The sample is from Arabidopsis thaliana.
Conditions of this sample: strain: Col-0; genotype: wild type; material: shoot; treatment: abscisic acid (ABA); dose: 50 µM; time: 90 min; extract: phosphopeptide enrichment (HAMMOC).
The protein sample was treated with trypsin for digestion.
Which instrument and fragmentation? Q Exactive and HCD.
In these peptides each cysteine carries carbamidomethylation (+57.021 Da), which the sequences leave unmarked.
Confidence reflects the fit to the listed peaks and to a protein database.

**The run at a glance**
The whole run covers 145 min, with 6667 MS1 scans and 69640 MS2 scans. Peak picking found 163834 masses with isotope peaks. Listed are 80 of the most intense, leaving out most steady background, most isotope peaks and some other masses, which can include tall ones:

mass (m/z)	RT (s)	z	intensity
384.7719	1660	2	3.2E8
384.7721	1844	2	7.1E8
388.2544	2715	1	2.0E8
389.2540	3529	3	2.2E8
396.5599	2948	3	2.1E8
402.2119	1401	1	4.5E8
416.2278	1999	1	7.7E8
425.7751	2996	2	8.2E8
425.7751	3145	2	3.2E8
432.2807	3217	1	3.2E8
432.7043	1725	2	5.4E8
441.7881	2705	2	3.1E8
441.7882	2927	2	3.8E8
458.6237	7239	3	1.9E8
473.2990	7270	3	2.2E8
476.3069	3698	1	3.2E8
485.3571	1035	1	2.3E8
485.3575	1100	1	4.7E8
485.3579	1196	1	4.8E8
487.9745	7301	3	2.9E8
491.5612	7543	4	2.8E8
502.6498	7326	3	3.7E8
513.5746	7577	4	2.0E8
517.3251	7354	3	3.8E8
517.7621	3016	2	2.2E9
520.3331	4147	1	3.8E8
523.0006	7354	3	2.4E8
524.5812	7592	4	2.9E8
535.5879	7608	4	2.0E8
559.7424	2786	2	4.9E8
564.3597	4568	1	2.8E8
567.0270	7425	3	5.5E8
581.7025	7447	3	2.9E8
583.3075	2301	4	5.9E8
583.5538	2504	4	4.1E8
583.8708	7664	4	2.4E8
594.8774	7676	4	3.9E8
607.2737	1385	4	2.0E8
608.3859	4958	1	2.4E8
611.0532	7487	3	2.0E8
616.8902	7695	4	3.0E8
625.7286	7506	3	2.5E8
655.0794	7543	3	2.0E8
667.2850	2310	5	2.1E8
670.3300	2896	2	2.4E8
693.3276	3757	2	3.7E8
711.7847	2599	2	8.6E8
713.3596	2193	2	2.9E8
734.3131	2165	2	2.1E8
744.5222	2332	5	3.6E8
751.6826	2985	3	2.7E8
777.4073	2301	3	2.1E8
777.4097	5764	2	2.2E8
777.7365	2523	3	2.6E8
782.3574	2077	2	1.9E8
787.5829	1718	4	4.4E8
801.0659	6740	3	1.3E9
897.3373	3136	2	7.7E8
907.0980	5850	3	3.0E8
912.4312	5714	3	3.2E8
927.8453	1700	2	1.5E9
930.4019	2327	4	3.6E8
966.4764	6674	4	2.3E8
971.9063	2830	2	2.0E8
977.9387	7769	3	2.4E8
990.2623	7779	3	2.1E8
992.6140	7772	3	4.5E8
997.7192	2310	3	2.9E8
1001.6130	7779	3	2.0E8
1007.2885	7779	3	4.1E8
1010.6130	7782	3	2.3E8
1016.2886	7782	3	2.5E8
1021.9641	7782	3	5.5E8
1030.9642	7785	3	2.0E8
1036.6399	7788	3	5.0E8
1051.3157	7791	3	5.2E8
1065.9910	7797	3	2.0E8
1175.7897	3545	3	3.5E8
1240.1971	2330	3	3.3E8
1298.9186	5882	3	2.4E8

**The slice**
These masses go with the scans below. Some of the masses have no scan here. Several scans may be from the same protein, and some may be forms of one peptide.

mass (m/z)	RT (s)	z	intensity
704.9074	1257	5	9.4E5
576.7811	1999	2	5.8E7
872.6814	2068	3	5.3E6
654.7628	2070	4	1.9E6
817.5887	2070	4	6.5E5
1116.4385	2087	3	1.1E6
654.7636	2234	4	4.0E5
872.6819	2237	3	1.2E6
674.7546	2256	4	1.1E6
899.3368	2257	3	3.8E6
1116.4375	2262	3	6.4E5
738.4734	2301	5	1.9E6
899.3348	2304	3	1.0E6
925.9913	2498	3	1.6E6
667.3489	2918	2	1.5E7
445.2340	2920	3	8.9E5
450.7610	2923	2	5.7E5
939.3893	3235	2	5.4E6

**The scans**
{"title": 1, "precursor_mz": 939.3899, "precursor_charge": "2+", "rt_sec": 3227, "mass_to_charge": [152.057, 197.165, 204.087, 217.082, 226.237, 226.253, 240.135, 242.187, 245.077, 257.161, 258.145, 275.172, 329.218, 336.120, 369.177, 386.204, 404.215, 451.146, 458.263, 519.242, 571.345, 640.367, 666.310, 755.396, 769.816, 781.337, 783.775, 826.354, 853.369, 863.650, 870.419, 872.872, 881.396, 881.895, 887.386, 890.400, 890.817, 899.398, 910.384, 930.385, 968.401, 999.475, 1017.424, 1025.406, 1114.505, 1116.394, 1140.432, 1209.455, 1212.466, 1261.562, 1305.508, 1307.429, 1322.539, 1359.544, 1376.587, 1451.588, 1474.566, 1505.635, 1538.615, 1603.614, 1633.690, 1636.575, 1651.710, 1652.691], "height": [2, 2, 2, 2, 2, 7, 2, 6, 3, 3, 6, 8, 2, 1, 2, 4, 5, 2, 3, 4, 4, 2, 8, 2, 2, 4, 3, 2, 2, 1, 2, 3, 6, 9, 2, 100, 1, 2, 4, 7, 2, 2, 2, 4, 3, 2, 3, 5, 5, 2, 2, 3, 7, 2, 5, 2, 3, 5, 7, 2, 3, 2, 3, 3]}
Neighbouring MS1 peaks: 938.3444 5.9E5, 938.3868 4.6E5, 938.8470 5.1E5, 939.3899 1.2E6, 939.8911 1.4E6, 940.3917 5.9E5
Peak labels: internal SE 217.08 | b2 242.19 | internal DE 245.08 | y2-H2O 257.16 | y2-NH3 258.15 | y2 275.17 | b3 329.22 | y3-H2O 386.20 | y3 404.22 | b4 458.26 | y4 519.24 | b5 571.35 | b6-H3PO4 640.37 | y5 666.31 | b7-H3PO4 755.40 | y13-H3PO4^2+ 769.82 | y6 781.34 | y14-H3PO4^2+ 826.35 | b7 853.37 | b8-H3PO4 870.42 | parent-H3PO4^2+ 890.40 | y7 910.38 | parent-H2O^2+ 930.39 | b8 968.40 | b9-H3PO4 999.48 | y8 1025.41 | y9 1140.43 | y10-H3PO4 1209.46 | b10 1212.47 | b11-H3PO4 1261.56 | y10 1307.43 | y11-H3PO4 1322.54 | b11 1359.54 | b12-H3PO4 1376.59 | y12-H3PO4 1451.59 | b12 1474.57 | b13-H3PO4 1505.64 | y13-H3PO4 1538.62 | b13 1603.61 | b14-H3PO4 1633.69 | y13 1636.58 | y14-H3PO4 1651.71
Leading candidate: KLSELS(+79.97)DDEDFDEQK [almost certain]
From: Protein PLASTID TRANSCRIPTIONALLY ACTIVE 10 (PTAC10, F4JF21)

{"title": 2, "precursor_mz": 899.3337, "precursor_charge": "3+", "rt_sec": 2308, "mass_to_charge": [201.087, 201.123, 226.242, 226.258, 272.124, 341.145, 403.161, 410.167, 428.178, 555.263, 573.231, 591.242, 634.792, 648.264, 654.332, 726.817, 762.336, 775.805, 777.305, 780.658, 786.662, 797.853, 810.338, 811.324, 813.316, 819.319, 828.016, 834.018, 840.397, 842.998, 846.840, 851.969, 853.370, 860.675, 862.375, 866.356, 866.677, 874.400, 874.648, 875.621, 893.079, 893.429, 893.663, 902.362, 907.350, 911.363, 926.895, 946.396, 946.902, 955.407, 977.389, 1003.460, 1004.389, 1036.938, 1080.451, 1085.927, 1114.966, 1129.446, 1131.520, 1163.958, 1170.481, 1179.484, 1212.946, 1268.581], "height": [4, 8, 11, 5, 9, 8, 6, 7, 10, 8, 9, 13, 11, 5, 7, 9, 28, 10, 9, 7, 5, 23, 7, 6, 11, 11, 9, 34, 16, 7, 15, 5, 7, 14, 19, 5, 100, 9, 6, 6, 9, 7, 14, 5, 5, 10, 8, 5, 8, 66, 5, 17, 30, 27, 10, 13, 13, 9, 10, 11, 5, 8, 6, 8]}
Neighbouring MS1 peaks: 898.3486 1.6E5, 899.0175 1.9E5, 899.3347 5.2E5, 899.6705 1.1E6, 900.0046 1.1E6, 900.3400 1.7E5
Peak labels: internal AE 201.09 | b3 272.12 | b4-H3PO4 341.15 | b5-H3PO4 428.18 | y4 555.26 | b6-H3PO4 591.24 | y10^2+ 634.79 | b7-H3PO4 648.26 | y5 654.33 | y12-H3PO4^2+ 726.82 | y13-H3PO4^2+ 762.34 | y12^2+ 775.81 | b8-H3PO4 777.31 | y14-H3PO4^2+ 797.85 | y13^2+ 811.32 | y7 840.40 | y14^2+ 846.84 | y15-H3PO4^2+ 862.38 | parent-H3PO4^3+ 866.68 | parent-NH3^3+ 893.66 | y15-H2O^2+ 902.36 | y15^2+ 911.36 | y16-H3PO4^2+ 926.90 | y17-H3PO4^2+ 955.41 | b10-H3PO4 977.39 | y8 1003.46 | y17^2+ 1004.39 | y18-H3PO4^2+ 1036.94 | y19-H3PO4^2+ 1080.45 | y18^2+ 1085.93 | y19^2+ 1129.45 | y9 1131.52 | y20-H3PO4^2+ 1163.96 | y20^2+ 1212.95 | y10 1268.58
Leading candidate: AAES(+79.97)SYGEEAAS(+79.97)DHQYGEVNHER [highly likely]; or AAESS(+79.97)YGEEAAS(+79.97)DHQYGEVNHER [less likely]
From: hypothetical protein (At5g55670, A0A654GBI9)

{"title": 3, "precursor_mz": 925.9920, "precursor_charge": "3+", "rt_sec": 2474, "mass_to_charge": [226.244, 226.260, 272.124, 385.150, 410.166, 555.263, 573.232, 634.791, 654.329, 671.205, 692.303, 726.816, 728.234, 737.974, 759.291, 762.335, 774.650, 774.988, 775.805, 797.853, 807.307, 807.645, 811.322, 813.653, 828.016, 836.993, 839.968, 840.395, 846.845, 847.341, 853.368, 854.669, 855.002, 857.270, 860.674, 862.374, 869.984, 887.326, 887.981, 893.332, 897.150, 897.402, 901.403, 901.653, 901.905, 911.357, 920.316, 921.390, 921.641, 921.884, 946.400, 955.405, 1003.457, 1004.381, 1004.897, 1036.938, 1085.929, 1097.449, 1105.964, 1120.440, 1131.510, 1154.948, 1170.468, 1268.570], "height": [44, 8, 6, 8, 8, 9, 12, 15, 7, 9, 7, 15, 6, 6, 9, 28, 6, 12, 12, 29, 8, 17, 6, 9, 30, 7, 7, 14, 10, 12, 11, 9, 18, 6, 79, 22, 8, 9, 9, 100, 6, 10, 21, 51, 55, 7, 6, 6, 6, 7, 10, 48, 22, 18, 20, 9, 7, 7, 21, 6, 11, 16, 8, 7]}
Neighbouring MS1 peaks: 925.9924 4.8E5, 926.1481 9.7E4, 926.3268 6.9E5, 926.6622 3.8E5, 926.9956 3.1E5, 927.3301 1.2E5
Against scan 2, the neutral mass is about 79.97 Da heavier. The peaks in common include that scan's y10, y10^2+, y12^2+, y13^2+, y14^2+, y15^2+, y17^2+ and y18^2+.
Peak labels: b3 272.12 | y4 555.26 | y10^2+ 634.79 | y5 654.33 | b6-H3PO4 671.21 | y11^2+ 692.30 | y12-H3PO4^2+ 726.82 | b7-H3PO4 728.23 | y13-H3PO4^2+ 762.34 | y12^2+ 775.81 | y14-H3PO4^2+ 797.85 | y13^2+ 811.32 | y7 840.40 | y14^2+ 846.85 | y14^2+ iso1 847.34 | b8-H3PO4 857.27 | y15-H3PO4^2+ 862.37 | parent-H3PO4^3+ 893.33 | y15^2+ 911.36 | parent-NH3^3+ 920.32 | y17-H3PO4^2+ 955.41 | y8 1003.46 | y17^2+ 1004.38 | y18-H3PO4^2+ 1036.94 | y18^2+ 1085.93 | y19-H3PO4^2+ 1120.44 | y9 1131.51 | y10 1268.57
Leading candidate: AAES(+79.97)S(+79.97)YGEEAAS(+79.97)DHQYGEVNHER [almost certain]
From: hypothetical protein (At5g55670, A0A654GBI9)

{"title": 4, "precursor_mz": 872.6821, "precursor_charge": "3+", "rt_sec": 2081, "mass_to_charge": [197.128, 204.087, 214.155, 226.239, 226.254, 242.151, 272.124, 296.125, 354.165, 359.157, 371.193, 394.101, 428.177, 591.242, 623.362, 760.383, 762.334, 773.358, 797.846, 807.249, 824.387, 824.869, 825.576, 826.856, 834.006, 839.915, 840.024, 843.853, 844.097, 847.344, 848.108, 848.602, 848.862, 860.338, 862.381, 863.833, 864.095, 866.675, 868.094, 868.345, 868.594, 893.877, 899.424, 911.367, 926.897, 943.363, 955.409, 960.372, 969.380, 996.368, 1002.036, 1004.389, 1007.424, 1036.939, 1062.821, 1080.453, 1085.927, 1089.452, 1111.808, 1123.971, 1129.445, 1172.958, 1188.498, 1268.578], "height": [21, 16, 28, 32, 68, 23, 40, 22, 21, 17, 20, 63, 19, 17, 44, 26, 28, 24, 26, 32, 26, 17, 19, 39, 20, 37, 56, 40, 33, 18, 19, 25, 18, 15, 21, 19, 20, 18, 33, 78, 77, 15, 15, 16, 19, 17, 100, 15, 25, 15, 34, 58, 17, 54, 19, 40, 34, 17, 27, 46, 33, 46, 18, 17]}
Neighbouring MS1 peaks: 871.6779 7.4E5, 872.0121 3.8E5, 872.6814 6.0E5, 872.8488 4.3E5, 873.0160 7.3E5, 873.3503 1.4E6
Against scan 2, the neutral mass is about 79.95 Da lighter. Recurring here: scan 2's b3, y10, y15^2+, y17^2+, y18^2+ and y19^2+. Moved by the same mass, divided by the ion's charge: that scan's y20^2+ to 1172.96.
Peak labels: b3 272.12 | b4 359.16 | b5-H2O 428.18 | b6-H2O 591.24 | y13-H3PO4^2+ 762.33 | y14-H3PO4^2+ 797.85 | parent-H3PO4^3+ 840.02 | y15-H3PO4^2+ 862.38 | parent-H2O^3+ 866.68 | b17-H3PO4^2+ 868.35 | y15^2+ 911.37 | y16-H3PO4^2+ 926.90 | y17-H3PO4^2+ 955.41 | y17^2+ 1004.39 | y18-H3PO4^2+ 1036.94 | y19-H3PO4^2+ 1080.45 | y18^2+ 1085.93 | y20-H3PO4^2+ 1123.97 | y19^2+ 1129.45 | y20^2+ 1172.96 | y21-H3PO4^2+ 1188.50 | y10 1268.58
Leading candidate: AAESSYGEEAAS(+79.97)DHQYGEVNHER [almost certain]
From: hypothetical protein (At5g55670, A0A654GBI9)

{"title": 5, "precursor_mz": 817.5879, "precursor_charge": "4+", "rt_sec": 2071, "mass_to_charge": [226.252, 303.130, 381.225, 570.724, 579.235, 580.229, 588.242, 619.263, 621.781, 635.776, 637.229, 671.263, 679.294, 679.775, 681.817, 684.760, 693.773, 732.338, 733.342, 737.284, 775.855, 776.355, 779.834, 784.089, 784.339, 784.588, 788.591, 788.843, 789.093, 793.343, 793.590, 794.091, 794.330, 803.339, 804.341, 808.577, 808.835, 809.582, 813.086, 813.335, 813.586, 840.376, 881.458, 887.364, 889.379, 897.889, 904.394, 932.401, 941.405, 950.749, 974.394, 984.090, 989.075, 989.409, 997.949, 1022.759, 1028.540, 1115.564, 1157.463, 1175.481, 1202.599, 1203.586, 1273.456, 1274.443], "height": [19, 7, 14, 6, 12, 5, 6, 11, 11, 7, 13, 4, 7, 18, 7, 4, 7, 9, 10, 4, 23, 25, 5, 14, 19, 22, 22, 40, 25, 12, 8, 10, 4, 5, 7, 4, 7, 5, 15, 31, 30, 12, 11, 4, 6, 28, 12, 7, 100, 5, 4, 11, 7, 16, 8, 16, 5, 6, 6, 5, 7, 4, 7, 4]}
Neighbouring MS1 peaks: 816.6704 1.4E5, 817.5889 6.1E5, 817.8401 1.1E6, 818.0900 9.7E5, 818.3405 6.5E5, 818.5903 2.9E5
Peak labels: b3 303.13 | y3 381.23 | b11-H3PO4^2+ 588.24 | b5 619.26 | b11^2+ 637.23 | y12^2+ 681.82 | b12-H2O^2+ 684.76 | b12^2+ 693.77 | y13^2+ 732.34 | b13^2+ 737.28 | y14^2+ 775.86 | y14^2+ iso1 776.36 | b7 803.34 | parent-H2O^4+ 813.09 | parent-NH3^4+ 813.34 | parent-NH3^4+ iso1 813.59 | y15^2+ 840.38 | y8 881.46 | b8-NH3 887.36 | y16-NH3^2+ 889.38 | y16^2+ 897.89 | b8 904.39 | y17-H2O^2+ 932.40 | y17^2+ 941.41 | y26^3+ 989.08 | y26^3+ iso1 989.41 | y18^2+ 997.95 | y27^3+ 1022.76 | y10 1115.56 | b11-H3PO4 1175.48 | y11 1202.60 | b11 1273.46
Leading candidate: SNTCRPSTS(+79.97)SDISDESTCSSFSGNNKPHK [more likely than not]; or SNTCRPSTSS(+79.97)DISDESTCSSFSGNNKPHK [less likely]
From: Serine/threonine-protein kinase D6PKL1 (D6PKL1, Q9SUA3)

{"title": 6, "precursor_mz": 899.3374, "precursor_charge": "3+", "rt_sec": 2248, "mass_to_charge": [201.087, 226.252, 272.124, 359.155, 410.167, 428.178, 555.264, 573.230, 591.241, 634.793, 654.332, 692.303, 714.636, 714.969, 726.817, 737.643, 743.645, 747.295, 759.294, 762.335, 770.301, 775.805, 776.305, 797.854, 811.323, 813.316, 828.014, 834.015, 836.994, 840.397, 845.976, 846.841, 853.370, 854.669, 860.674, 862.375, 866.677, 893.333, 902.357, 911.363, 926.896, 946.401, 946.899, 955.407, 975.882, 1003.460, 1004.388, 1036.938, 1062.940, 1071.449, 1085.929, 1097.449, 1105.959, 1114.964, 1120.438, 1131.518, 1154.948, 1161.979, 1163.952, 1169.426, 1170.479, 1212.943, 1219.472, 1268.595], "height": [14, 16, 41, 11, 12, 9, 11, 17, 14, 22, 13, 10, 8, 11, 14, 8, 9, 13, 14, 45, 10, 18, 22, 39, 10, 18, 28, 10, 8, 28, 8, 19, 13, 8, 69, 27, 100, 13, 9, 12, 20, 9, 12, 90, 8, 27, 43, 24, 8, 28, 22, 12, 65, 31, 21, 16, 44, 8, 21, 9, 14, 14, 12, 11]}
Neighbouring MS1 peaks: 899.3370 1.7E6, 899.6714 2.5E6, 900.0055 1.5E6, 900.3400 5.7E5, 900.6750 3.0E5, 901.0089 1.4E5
The same precursor as scan 2. A modification may sit on another residue here, which would move the fragments between the two sites. The peaks in common include scan 2's y10^2+, y12^2+, y13^2+, y14^2+, y15^2+, y17^2+, y18^2+ and y20^2+.
Peak labels: internal AE 201.09 | b3 272.12 | b4 359.16 | b5-H3PO4 428.18 | y4 555.26 | b6-H3PO4 591.24 | y10^2+ 634.79 | y5 654.33 | y11^2+ 692.30 | y12-H3PO4^2+ 726.82 | y13-H3PO4^2+ 762.34 | y12^2+ 775.81 | y12^2+ iso1 776.31 | y14-H3PO4^2+ 797.85 | y13^2+ 811.32 | y7 840.40 | y14^2+ 846.84 | y15-H3PO4^2+ 862.38 | parent-H3PO4^3+ 866.68 | parent-H2O^3+ 893.33 | y15-H2O^2+ 902.36 | y15^2+ 911.36 | y16-H3PO4^2+ 926.90 | y17-H3PO4^2+ 955.41 | y16^2+ 975.88 | y8 1003.46 | y17^2+ 1004.39 | y18-H3PO4^2+ 1036.94 | y18^2+ 1085.93 | y19-H3PO4^2+ 1120.44 | y9 1131.52 | y20-H3PO4^2+ 1163.95 | y19^2+ 1169.43 | y20^2+ 1212.94
Leading candidate: AAESS(+79.97)YGEEAAS(+79.97)DHQYGEVNHER [almost certain]
From: hypothetical protein (At5g55670, A0A654GBI9)

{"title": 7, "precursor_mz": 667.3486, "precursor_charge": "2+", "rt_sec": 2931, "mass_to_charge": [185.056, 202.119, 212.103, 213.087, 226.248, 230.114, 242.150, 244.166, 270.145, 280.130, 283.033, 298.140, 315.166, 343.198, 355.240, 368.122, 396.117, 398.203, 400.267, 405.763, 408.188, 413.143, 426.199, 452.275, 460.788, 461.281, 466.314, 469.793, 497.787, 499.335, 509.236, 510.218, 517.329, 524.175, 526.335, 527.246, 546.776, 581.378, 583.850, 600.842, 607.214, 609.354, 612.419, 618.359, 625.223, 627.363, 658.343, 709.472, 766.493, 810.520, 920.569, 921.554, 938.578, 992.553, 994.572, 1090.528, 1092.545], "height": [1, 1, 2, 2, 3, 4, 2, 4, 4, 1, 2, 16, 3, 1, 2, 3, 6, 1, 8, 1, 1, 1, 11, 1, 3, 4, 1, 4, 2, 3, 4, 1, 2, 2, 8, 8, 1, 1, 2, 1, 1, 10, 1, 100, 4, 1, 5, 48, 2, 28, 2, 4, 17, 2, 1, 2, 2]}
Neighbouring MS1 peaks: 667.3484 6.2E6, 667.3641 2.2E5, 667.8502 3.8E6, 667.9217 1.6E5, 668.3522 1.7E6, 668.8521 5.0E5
Peak labels: b2-H3PO4 185.06 | internal QT-CO 202.12 | internal QT-H2O 212.10 | internal QT 230.11 | internal LQ 242.15 | y2 244.17 | b2 283.03 | b3-H3PO4 298.14 | internal LQT 343.20 | y6^2+ 355.24 | a3 368.12 | b3 396.12 | y3 400.27 | y7^2+ 405.76 | b4-H3PO4 426.20 | y8-H2O^2+ 460.79 | y8-NH3^2+ 461.28 | internal PLVR 466.31 | y8^2+ 469.79 | y4 499.34 | y9-H2O^2+ 517.33 | b4 524.18 | y9^2+ 526.34 | b5-H3PO4 527.25 | y10^2+ 583.85 | b5-H2O 607.21 | y5 612.42 | parent-H3PO4^2+ 618.36 | b5 625.22 | parent-H2O^2+ 658.34 | y6 709.47 | y7 810.52 | y8-H2O 920.57 | y8-NH3 921.55 | y8 938.58 | b9-H3PO4 992.55 | b9 1090.53
Leading candidate: S(+79.97)DLQTPLVRPK [almost certain]
From: Delta(24)-sterol reductase (DIM, Q39085)

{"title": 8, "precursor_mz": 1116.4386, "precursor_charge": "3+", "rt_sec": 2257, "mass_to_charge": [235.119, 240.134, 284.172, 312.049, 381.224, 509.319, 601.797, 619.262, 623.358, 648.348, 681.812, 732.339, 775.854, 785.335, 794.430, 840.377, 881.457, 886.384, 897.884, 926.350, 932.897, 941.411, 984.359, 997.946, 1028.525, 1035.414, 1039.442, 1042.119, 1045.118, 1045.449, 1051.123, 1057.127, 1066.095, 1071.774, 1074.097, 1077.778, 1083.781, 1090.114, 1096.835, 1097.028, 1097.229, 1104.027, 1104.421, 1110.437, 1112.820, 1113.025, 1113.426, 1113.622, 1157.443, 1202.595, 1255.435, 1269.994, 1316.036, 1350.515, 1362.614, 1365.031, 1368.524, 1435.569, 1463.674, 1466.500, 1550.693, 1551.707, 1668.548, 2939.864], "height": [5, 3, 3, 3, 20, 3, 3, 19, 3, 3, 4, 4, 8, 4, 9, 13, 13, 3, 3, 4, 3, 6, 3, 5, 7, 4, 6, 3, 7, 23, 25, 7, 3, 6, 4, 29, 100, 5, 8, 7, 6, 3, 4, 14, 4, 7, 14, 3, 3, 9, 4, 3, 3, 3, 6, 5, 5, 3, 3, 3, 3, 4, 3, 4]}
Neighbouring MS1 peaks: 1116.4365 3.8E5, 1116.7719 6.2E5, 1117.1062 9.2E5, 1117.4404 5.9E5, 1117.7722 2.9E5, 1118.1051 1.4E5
Peak labels: internal PH 235.12 | y2 284.17 | y3 381.22 | y4 509.32 | y11^2+ 601.80 | b5 619.26 | y5 623.36 | y12^2+ 681.81 | y13^2+ 732.34 | y14^2+ 775.85 | b7-H3PO4 785.34 | y7 794.43 | y15^2+ 840.38 | y8 881.46 | b8-H3PO4 886.38 | y16^2+ 897.88 | y17-NH3^2+ 932.90 | y17^2+ 941.41 | b8 984.36 | y18^2+ 997.95 | y9 1028.53 | parent-H3PO4^3+ 1083.78 | parent-H2O^3+ 1110.44 | y11 1202.60 | b11-H3PO4 1255.44 | y24-H3PO4^2+ 1316.04 | y12 1362.61 | y24^2+ 1365.03 | b12-H3PO4 1368.52 | y13 1463.67 | b12 1466.50 | y14 1550.69 | y14 iso1 1551.71 | b14 1668.55
Leading candidate: SNTCRPS(+79.97)TS(+79.97)SDISDESTCSSFSGNNKPHK [less likely]; or SNTCRPS(+79.97)TSS(+79.97)DISDESTCSSFSGNNKPHK [less likely]; or SNTCRPST(+79.97)S(+79.97)SDISDESTCSSFSGNNKPHK [less likely]; or SNTCRPST(+79.97)SS(+79.97)DISDESTCSSFSGNNKPHK [less likely]
From: Serine/threonine-protein kinase D6PKL1 (D6PKL1, Q9SUA3)

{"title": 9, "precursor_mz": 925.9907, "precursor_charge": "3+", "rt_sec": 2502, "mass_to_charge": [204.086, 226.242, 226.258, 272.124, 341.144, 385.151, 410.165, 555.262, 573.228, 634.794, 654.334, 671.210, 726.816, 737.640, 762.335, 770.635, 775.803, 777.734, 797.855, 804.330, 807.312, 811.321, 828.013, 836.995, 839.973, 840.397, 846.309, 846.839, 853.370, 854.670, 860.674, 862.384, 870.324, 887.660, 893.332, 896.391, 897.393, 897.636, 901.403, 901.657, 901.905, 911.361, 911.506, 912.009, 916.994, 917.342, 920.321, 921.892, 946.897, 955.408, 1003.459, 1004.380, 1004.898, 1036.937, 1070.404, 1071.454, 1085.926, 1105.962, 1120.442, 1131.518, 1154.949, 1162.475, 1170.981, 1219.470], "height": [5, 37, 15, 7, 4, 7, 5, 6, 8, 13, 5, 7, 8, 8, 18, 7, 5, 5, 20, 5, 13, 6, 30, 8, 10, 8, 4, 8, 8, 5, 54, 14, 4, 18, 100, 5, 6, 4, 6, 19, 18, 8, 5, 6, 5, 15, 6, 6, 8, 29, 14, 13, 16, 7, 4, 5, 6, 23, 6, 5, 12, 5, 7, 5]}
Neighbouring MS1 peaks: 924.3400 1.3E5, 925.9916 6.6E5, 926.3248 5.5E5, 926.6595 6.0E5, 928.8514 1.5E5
The same precursor as scan 3 and at about the same time. The peaks in common include that scan's y8, y9, y10^2+, y12^2+, y13^2+, y14^2+, y15^2+ and y18^2+.
Peak labels: b3 272.12 | b4-H3PO4 341.14 | y4 555.26 | y10^2+ 634.79 | y5 654.33 | b6-H3PO4 671.21 | y12-H3PO4^2+ 726.82 | y13-H3PO4^2+ 762.34 | y12^2+ 775.80 | y14-H3PO4^2+ 797.86 | y13^2+ 811.32 | y7 840.40 | y14^2+ 846.84 | parent-H3PO4^3+ 893.33 | y15^2+ 911.36 | parent-NH3^3+ 920.32 | y17-H3PO4^2+ 955.41 | y8 1003.46 | y18-H3PO4^2+ 1036.94 | y18^2+ 1085.93 | y19-H3PO4^2+ 1120.44 | y9 1131.52
Leading candidate: AAES(+79.97)S(+79.97)YGEEAAS(+79.97)DHQYGEVNHER [almost certain]
From: hypothetical protein (At5g55670, A0A654GBI9)

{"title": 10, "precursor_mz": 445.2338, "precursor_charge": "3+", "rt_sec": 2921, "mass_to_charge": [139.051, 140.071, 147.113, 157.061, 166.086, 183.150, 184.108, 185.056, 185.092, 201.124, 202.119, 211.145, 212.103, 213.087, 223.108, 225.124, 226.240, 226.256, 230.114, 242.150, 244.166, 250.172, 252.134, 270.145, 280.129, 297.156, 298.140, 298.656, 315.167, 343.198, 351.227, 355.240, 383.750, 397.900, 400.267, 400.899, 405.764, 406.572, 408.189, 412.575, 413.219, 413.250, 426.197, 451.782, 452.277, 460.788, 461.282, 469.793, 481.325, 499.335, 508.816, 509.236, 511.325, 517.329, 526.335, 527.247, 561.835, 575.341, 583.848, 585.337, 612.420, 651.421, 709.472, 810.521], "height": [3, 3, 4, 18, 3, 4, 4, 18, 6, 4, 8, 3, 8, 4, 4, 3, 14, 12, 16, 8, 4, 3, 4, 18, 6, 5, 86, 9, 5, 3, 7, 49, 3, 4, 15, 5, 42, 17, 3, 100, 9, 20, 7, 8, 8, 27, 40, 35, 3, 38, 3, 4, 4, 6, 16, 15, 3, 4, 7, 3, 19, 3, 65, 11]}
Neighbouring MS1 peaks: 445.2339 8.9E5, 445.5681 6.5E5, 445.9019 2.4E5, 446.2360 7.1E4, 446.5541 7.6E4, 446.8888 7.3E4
The same neutral mass as scan 7, at another charge and at about the same time. Recurring here: that scan's y5, y6, y6^2+, y7, y7^2+, y8^2+, y9^2+ and y10^2+.
Peak labels: y1 147.11 | internal PL-CO 183.15 | b2-H3PO4 185.06 | internal QT-CO 202.12 | internal PL 211.15 | internal QT-H2O 212.10 | internal QT 230.11 | internal LQ 242.15 | y2 244.17 | y4^2+ 250.17 | b3-H3PO4 298.14 | internal LQT 343.20 | y9^3+ 351.23 | y6^2+ 355.24 | y3 400.27 | y7^2+ 405.76 | parent-H3PO4^3+ 412.58 | b4-H3PO4 426.20 | y8-H2O^2+ 460.79 | y8-NH3^2+ 461.28 | y8^2+ 469.79 | y4-H2O 481.33 | y4 499.34 | y9-H2O^2+ 517.33 | y9^2+ 526.34 | b5-H3PO4 527.25 | y10-NH3^2+ 575.34 | y10^2+ 583.85 | y5 612.42 | y6 709.47 | y7 810.52
Leading candidate: S(+79.97)DLQTPLVRPK [almost certain]
From: Delta(24)-sterol reductase (DIM, Q39085)

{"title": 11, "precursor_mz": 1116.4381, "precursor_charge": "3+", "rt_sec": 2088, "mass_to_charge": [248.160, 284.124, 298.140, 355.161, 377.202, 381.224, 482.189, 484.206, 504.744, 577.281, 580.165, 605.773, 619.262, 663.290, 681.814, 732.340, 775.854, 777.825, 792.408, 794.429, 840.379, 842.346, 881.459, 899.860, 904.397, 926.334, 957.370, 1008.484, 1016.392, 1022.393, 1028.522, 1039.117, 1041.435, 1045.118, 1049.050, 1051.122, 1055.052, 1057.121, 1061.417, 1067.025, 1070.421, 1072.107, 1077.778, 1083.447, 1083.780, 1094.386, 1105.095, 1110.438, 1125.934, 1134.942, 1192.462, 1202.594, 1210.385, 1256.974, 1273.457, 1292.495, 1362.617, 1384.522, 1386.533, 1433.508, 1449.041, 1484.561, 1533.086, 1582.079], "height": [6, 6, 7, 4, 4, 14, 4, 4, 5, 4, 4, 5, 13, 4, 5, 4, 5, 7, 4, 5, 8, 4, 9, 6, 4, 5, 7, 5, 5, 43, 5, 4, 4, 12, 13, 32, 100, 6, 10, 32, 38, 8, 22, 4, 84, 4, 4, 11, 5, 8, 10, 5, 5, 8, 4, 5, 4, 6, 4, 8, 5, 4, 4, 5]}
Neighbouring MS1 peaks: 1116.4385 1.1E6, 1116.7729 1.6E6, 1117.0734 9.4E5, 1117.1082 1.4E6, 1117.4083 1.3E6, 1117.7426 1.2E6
Peak labels: y3 381.22 | b5 619.26 | y12^2+ 681.81 | y13^2+ 732.34 | y14^2+ 775.85 | y7 794.43 | y15^2+ 840.38 | y8 881.46 | b8 904.40 | y9 1028.52 | parent-H3PO4^3+ 1083.78 | parent-H2O^3+ 1110.44 | y11 1202.59 | b23-H3PO4^2+ 1256.97 | b11 1273.46 | y12 1362.62 | b12 1386.53
Leading candidate: SNTCRPSTS(+79.97)SDIS(+79.97)DESTCSSFSGNNKPHK [about even]; or SNTCRPSTSS(+79.97)DIS(+79.97)DESTCSSFSGNNKPHK [less likely]; or SNTCRPS(+79.97)TSSDIS(+79.97)DESTCSSFSGNNKPHK [less likely]
From: Serine/threonine-protein kinase D6PKL1 (D6PKL1, Q9SUA3)

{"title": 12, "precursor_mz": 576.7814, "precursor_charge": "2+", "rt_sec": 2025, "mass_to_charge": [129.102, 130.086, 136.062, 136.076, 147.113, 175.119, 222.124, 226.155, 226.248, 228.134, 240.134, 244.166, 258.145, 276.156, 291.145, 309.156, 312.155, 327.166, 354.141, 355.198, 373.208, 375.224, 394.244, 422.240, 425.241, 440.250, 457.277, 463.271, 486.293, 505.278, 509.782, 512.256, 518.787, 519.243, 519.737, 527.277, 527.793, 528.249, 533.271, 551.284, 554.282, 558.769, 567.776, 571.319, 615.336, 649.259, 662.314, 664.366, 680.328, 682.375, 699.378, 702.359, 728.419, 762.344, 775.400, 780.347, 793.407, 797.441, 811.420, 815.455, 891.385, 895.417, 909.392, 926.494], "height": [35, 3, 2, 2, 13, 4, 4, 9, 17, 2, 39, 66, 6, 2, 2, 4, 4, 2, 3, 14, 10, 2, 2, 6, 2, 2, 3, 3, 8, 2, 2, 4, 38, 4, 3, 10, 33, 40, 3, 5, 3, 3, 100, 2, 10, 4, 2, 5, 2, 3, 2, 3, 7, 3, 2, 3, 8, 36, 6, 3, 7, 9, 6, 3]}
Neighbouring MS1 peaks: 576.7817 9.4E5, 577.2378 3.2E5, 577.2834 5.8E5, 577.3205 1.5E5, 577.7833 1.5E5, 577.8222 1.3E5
Peak labels: y1-H2O 129.10 | y1-NH3 130.09 | y1 147.11 | y2-H2O 226.16 | b2-H2O 240.13 | y2 244.17 | b2 258.15 | b3-H3PO4 327.17 | y3-H2O 355.20 | y3 373.21 | b4-H3PO4 440.25 | y8-H3PO4^2+ 463.27 | y4 486.29 | y8^2+ 512.26 | parent-H3PO4^2+ 527.79 | parent-H2O^2+ 567.78 | y5 615.34 | b5-H2O 649.26 | b6-H3PO4 682.38 | y6 728.42 | b6-H2O 762.34 | b6 780.35 | y7-H3PO4 797.44 | b7-H3PO4 811.42 | b7-H2O 891.39 | y7 895.42 | b7 909.39
Leading candidate: EKS(+79.97)LEIEPK [almost certain]
From: Splicing factor, CC1-like protein (At2g16940, F4ILE1)

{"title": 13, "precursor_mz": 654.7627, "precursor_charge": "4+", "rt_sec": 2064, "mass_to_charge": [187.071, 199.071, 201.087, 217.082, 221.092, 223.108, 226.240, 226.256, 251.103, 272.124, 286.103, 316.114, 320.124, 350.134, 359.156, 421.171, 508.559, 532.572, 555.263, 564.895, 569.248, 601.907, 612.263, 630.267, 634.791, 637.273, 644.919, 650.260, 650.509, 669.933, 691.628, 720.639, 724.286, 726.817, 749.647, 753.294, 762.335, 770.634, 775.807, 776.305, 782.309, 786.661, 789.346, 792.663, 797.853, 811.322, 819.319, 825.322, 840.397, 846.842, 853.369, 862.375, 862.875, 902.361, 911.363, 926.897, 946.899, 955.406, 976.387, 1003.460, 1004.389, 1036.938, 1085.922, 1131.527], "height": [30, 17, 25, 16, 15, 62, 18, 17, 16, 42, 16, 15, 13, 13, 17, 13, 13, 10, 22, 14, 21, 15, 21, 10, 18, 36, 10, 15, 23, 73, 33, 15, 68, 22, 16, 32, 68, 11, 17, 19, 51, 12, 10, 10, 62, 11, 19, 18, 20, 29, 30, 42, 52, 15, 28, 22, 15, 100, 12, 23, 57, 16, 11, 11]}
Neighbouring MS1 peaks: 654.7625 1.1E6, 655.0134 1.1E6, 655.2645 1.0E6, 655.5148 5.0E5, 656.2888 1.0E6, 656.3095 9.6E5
The same neutral mass as scan 4, in a different charge state and at about the same time. Recurring here: scan 4's b3, b4, y15^2+, y17^2+ and y18^2+.
Peak labels: internal GE 187.07 | internal ES-H2O 199.07 | internal AE 201.09 | internal ES 217.08 | internal YG 221.09 | internal SY-CO 223.11 | internal SY 251.10 | b3 272.12 | internal GEE 316.11 | internal YGE 350.13 | b4 359.16 | y4 555.26 | y14^3+ 564.90 | parent-H3PO4^4+ 630.27 | y10^2+ 634.79 | parent-H2O^4+ 650.26 | parent-NH3^4+ 650.51 | y17^3+ 669.93 | y18^3+ 724.29 | y12-H3PO4^2+ 726.82 | y19^3+ 753.29 | y13-H3PO4^2+ 762.34 | y12^2+ 775.81 | y12^2+ iso1 776.31 | y20^3+ 782.31 | y14-H3PO4^2+ 797.85 | y13^2+ 811.32 | y21^3+ 825.32 | y7 840.40 | y14^2+ 846.84 | y15-H3PO4^2+ 862.38 | y15-H3PO4^2+ iso1 862.88 | y15-H2O^2+ 902.36 | y15^2+ 911.36 | y16-H3PO4^2+ 926.90 | y17-H3PO4^2+ 955.41 | y8 1003.46 | y17^2+ 1004.39 | y18-H3PO4^2+ 1036.94 | y18^2+ 1085.92 | y9 1131.53
Leading candidate: AAESSYGEEAAS(+79.97)DHQYGEVNHER [almost certain]
From: hypothetical protein (At5g55670, A0A654GBI9)

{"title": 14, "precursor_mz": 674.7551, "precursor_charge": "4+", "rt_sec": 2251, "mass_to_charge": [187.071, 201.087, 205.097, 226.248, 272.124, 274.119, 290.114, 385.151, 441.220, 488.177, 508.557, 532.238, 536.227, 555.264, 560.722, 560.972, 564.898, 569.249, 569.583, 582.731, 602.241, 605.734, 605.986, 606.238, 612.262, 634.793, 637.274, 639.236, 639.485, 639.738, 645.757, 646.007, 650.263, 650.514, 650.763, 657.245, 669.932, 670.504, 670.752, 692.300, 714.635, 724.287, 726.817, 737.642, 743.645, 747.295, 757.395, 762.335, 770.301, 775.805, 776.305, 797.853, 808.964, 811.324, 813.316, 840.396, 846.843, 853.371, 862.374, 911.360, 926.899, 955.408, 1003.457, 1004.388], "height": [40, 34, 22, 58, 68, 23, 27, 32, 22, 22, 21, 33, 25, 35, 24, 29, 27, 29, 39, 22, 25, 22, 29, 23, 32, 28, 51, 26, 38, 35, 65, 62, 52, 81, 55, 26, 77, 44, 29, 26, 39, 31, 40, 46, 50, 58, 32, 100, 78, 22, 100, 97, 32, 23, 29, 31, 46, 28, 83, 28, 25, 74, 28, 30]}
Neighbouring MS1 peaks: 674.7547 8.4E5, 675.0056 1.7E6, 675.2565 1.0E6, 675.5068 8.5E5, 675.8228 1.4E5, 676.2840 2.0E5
Peak labels: b3 272.12 | y3 441.22 | y4 555.26 | y14^3+ 564.90 | y10^2+ 634.79 | y21^4+ 639.24 | y21^4+ iso1 639.49 | y21^4+ iso2 639.74 | parent-H3PO4^4+ 650.26 | parent-H3PO4^4+ iso1 650.51 | parent-H3PO4^4+ iso2 650.76 | y17^3+ 669.93 | y11^2+ 692.30 | y12-H3PO4^2+ 726.82 | y13-H3PO4^2+ 762.34 | y12^2+ 775.81 | y14-H3PO4^2+ 797.85 | y20^3+ 808.96 | y13^2+ 811.32 | y7 840.40 | y14^2+ 846.84 | y15-H3PO4^2+ 862.37 | y15^2+ 911.36 | y16-H3PO4^2+ 926.90 | y17-H3PO4^2+ 955.41 | y8 1003.46 | y17^2+ 1004.39
Leading candidate: AAESSY(+79.97)GEEAAS(+79.97)DHQYGEVNHER [about even]; or AAES(+79.97)SYGEEAAS(+79.97)DHQYGEVNHER [less likely]; or AAESS(+79.97)YGEEAAS(+79.97)DHQYGEVNHER [less likely]
From: hypothetical protein (At5g55670, A0A654GBI9)

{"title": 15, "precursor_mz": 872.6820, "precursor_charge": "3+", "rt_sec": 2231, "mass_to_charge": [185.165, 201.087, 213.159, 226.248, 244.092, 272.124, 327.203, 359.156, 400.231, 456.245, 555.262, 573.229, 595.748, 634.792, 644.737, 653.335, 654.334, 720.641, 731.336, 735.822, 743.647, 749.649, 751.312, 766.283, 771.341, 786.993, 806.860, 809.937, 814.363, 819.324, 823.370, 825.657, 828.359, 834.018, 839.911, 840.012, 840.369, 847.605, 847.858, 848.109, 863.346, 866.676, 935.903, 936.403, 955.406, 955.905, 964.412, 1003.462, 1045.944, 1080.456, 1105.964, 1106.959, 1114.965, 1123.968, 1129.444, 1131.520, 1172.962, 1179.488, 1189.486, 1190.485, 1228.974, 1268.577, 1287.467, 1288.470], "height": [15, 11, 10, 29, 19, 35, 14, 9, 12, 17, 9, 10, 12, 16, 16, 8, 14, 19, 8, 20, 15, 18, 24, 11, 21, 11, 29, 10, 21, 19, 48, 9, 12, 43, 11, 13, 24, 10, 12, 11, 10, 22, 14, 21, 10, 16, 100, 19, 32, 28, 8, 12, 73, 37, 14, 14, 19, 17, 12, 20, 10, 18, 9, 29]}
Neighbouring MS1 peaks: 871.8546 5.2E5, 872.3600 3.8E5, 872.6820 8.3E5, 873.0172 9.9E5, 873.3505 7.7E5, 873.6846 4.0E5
Same precursor as scan 4, but 3 min later. A modification may sit on another residue here, which would move the fragments between the two sites. Recurring here: that scan's b3, b4, y10, y19^2+ and y20^2+.
Peak labels: internal AE 201.09 | b3 272.12 | b4 359.16 | y4 555.26 | y10^2+ 634.79 | y5 654.33 | y12^2+ 735.82 | y13^2+ 771.34 | y14^2+ 806.86 | y7-NH3 823.37 | parent-H2O^3+ 866.68 | y16^2+ 935.90 | y16^2+ iso1 936.40 | y17-H2O^2+ 955.41 | y17-NH3^2+ 955.91 | y17^2+ 964.41 | y8 1003.46 | y18^2+ 1045.94 | y19-H3PO4^2+ 1080.46 | y20-H3PO4^2+ 1123.97 | y19^2+ 1129.44 | y9 1131.52 | y20^2+ 1172.96 | y21-NH3^2+ 1228.97 | y10 1268.58
Leading candidate: AAESS(+79.97)YGEEAASDHQYGEVNHER [almost certain]
From: hypothetical protein (At5g55670, A0A654GBI9)

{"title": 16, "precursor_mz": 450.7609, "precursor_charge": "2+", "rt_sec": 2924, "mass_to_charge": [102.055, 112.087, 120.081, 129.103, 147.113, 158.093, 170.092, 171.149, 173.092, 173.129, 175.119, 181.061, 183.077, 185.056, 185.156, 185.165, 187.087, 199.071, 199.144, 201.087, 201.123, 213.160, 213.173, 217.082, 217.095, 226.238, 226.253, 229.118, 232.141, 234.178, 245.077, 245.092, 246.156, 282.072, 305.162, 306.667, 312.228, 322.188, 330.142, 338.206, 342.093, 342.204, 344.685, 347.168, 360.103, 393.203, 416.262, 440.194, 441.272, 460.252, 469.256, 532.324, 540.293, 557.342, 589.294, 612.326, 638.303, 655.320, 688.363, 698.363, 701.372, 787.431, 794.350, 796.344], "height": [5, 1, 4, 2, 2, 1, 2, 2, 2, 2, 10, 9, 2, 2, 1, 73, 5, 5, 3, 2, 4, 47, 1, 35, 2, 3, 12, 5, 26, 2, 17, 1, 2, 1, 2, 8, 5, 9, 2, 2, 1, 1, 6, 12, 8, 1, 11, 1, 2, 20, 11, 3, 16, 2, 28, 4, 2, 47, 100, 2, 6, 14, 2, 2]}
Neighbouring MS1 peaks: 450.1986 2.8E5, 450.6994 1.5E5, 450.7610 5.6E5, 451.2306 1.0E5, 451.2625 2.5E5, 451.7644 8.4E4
Peak labels: E immonium 102.06 | R-NH3 immonium 112.09 | y1-NH3 158.09 | internal VV-CO 171.15 | y1 175.12 | a2 185.17 | internal VV 199.14 | internal VE-CO 201.12 | b2 213.16 | internal VE 229.12 | y2 232.14 | b3 312.23 | y3-NH3 330.14 | internal VEL 342.20 | y6^2+ 344.69 | y3 347.17 | b4 441.27 | y4 460.25 | y5 589.29 | y6 688.36 | y7 787.43
Leading candidate: IVVELN(+0.98)GR [almost certain]
From: Small ribosomal subunit protein uS8z/uS8w (RPS15AA, P42798) (or a close relative)

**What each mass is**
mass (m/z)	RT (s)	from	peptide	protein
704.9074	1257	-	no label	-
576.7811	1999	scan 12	EKS(+79.97)LEIEPK	Splicing factor, CC1-like protein (F4ILE1)
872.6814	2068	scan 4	AAESSYGEEAAS(+79.97)DHQYGEVNHER	hypothetical protein (A0A654GBI9)
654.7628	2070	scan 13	AAESSYGEEAAS(+79.97)DHQYGEVNHER	hypothetical protein (A0A654GBI9)
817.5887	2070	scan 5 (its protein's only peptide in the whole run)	SNTCRPSTS(+79.97)SDISDESTCSSFSGNNKPHK (site uncertain)	D6PKL1 (rests on one peptide)
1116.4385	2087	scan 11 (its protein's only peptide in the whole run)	SNTCRPSTS(+79.97)SDIS(+79.97)DESTCSSFSGNNKPHK (site uncertain)	D6PKL1 (rests on one peptide)
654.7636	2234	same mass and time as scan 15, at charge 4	AAESS(+79.97)YGEEAASDHQYGEVNHER	hypothetical protein (A0A654GBI9)
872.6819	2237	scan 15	AAESS(+79.97)YGEEAASDHQYGEVNHER	hypothetical protein (A0A654GBI9)
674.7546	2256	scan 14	AAESSY(+79.97)GEEAAS(+79.97)DHQYGEVNHER (site uncertain)	hypothetical protein (A0A654GBI9)
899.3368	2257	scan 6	AAESS(+79.97)YGEEAAS(+79.97)DHQYGEVNHER	hypothetical protein (A0A654GBI9)
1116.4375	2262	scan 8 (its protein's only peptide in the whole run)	SNTCRPS(+79.97)TS(+79.97)SDISDESTCSSFSGNNKPHK (site uncertain)	D6PKL1 (rests on one peptide)
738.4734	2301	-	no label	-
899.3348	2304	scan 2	AAES(+79.97)SYGEEAAS(+79.97)DHQYGEVNHER (site uncertain)	hypothetical protein (A0A654GBI9)
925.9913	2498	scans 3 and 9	AAES(+79.97)S(+79.97)YGEEAAS(+79.97)DHQYGEVNHER	hypothetical protein (A0A654GBI9)
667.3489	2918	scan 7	S(+79.97)DLQTPLVRPK	DIM
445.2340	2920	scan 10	S(+79.97)DLQTPLVRPK	DIM
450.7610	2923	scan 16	IVVELN(+0.98)GR	RPS15AA (or a close relative)
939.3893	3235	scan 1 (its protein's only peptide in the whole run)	KLSELS(+79.97)DDEDFDEQK	PTAC10 (rests on one peptide)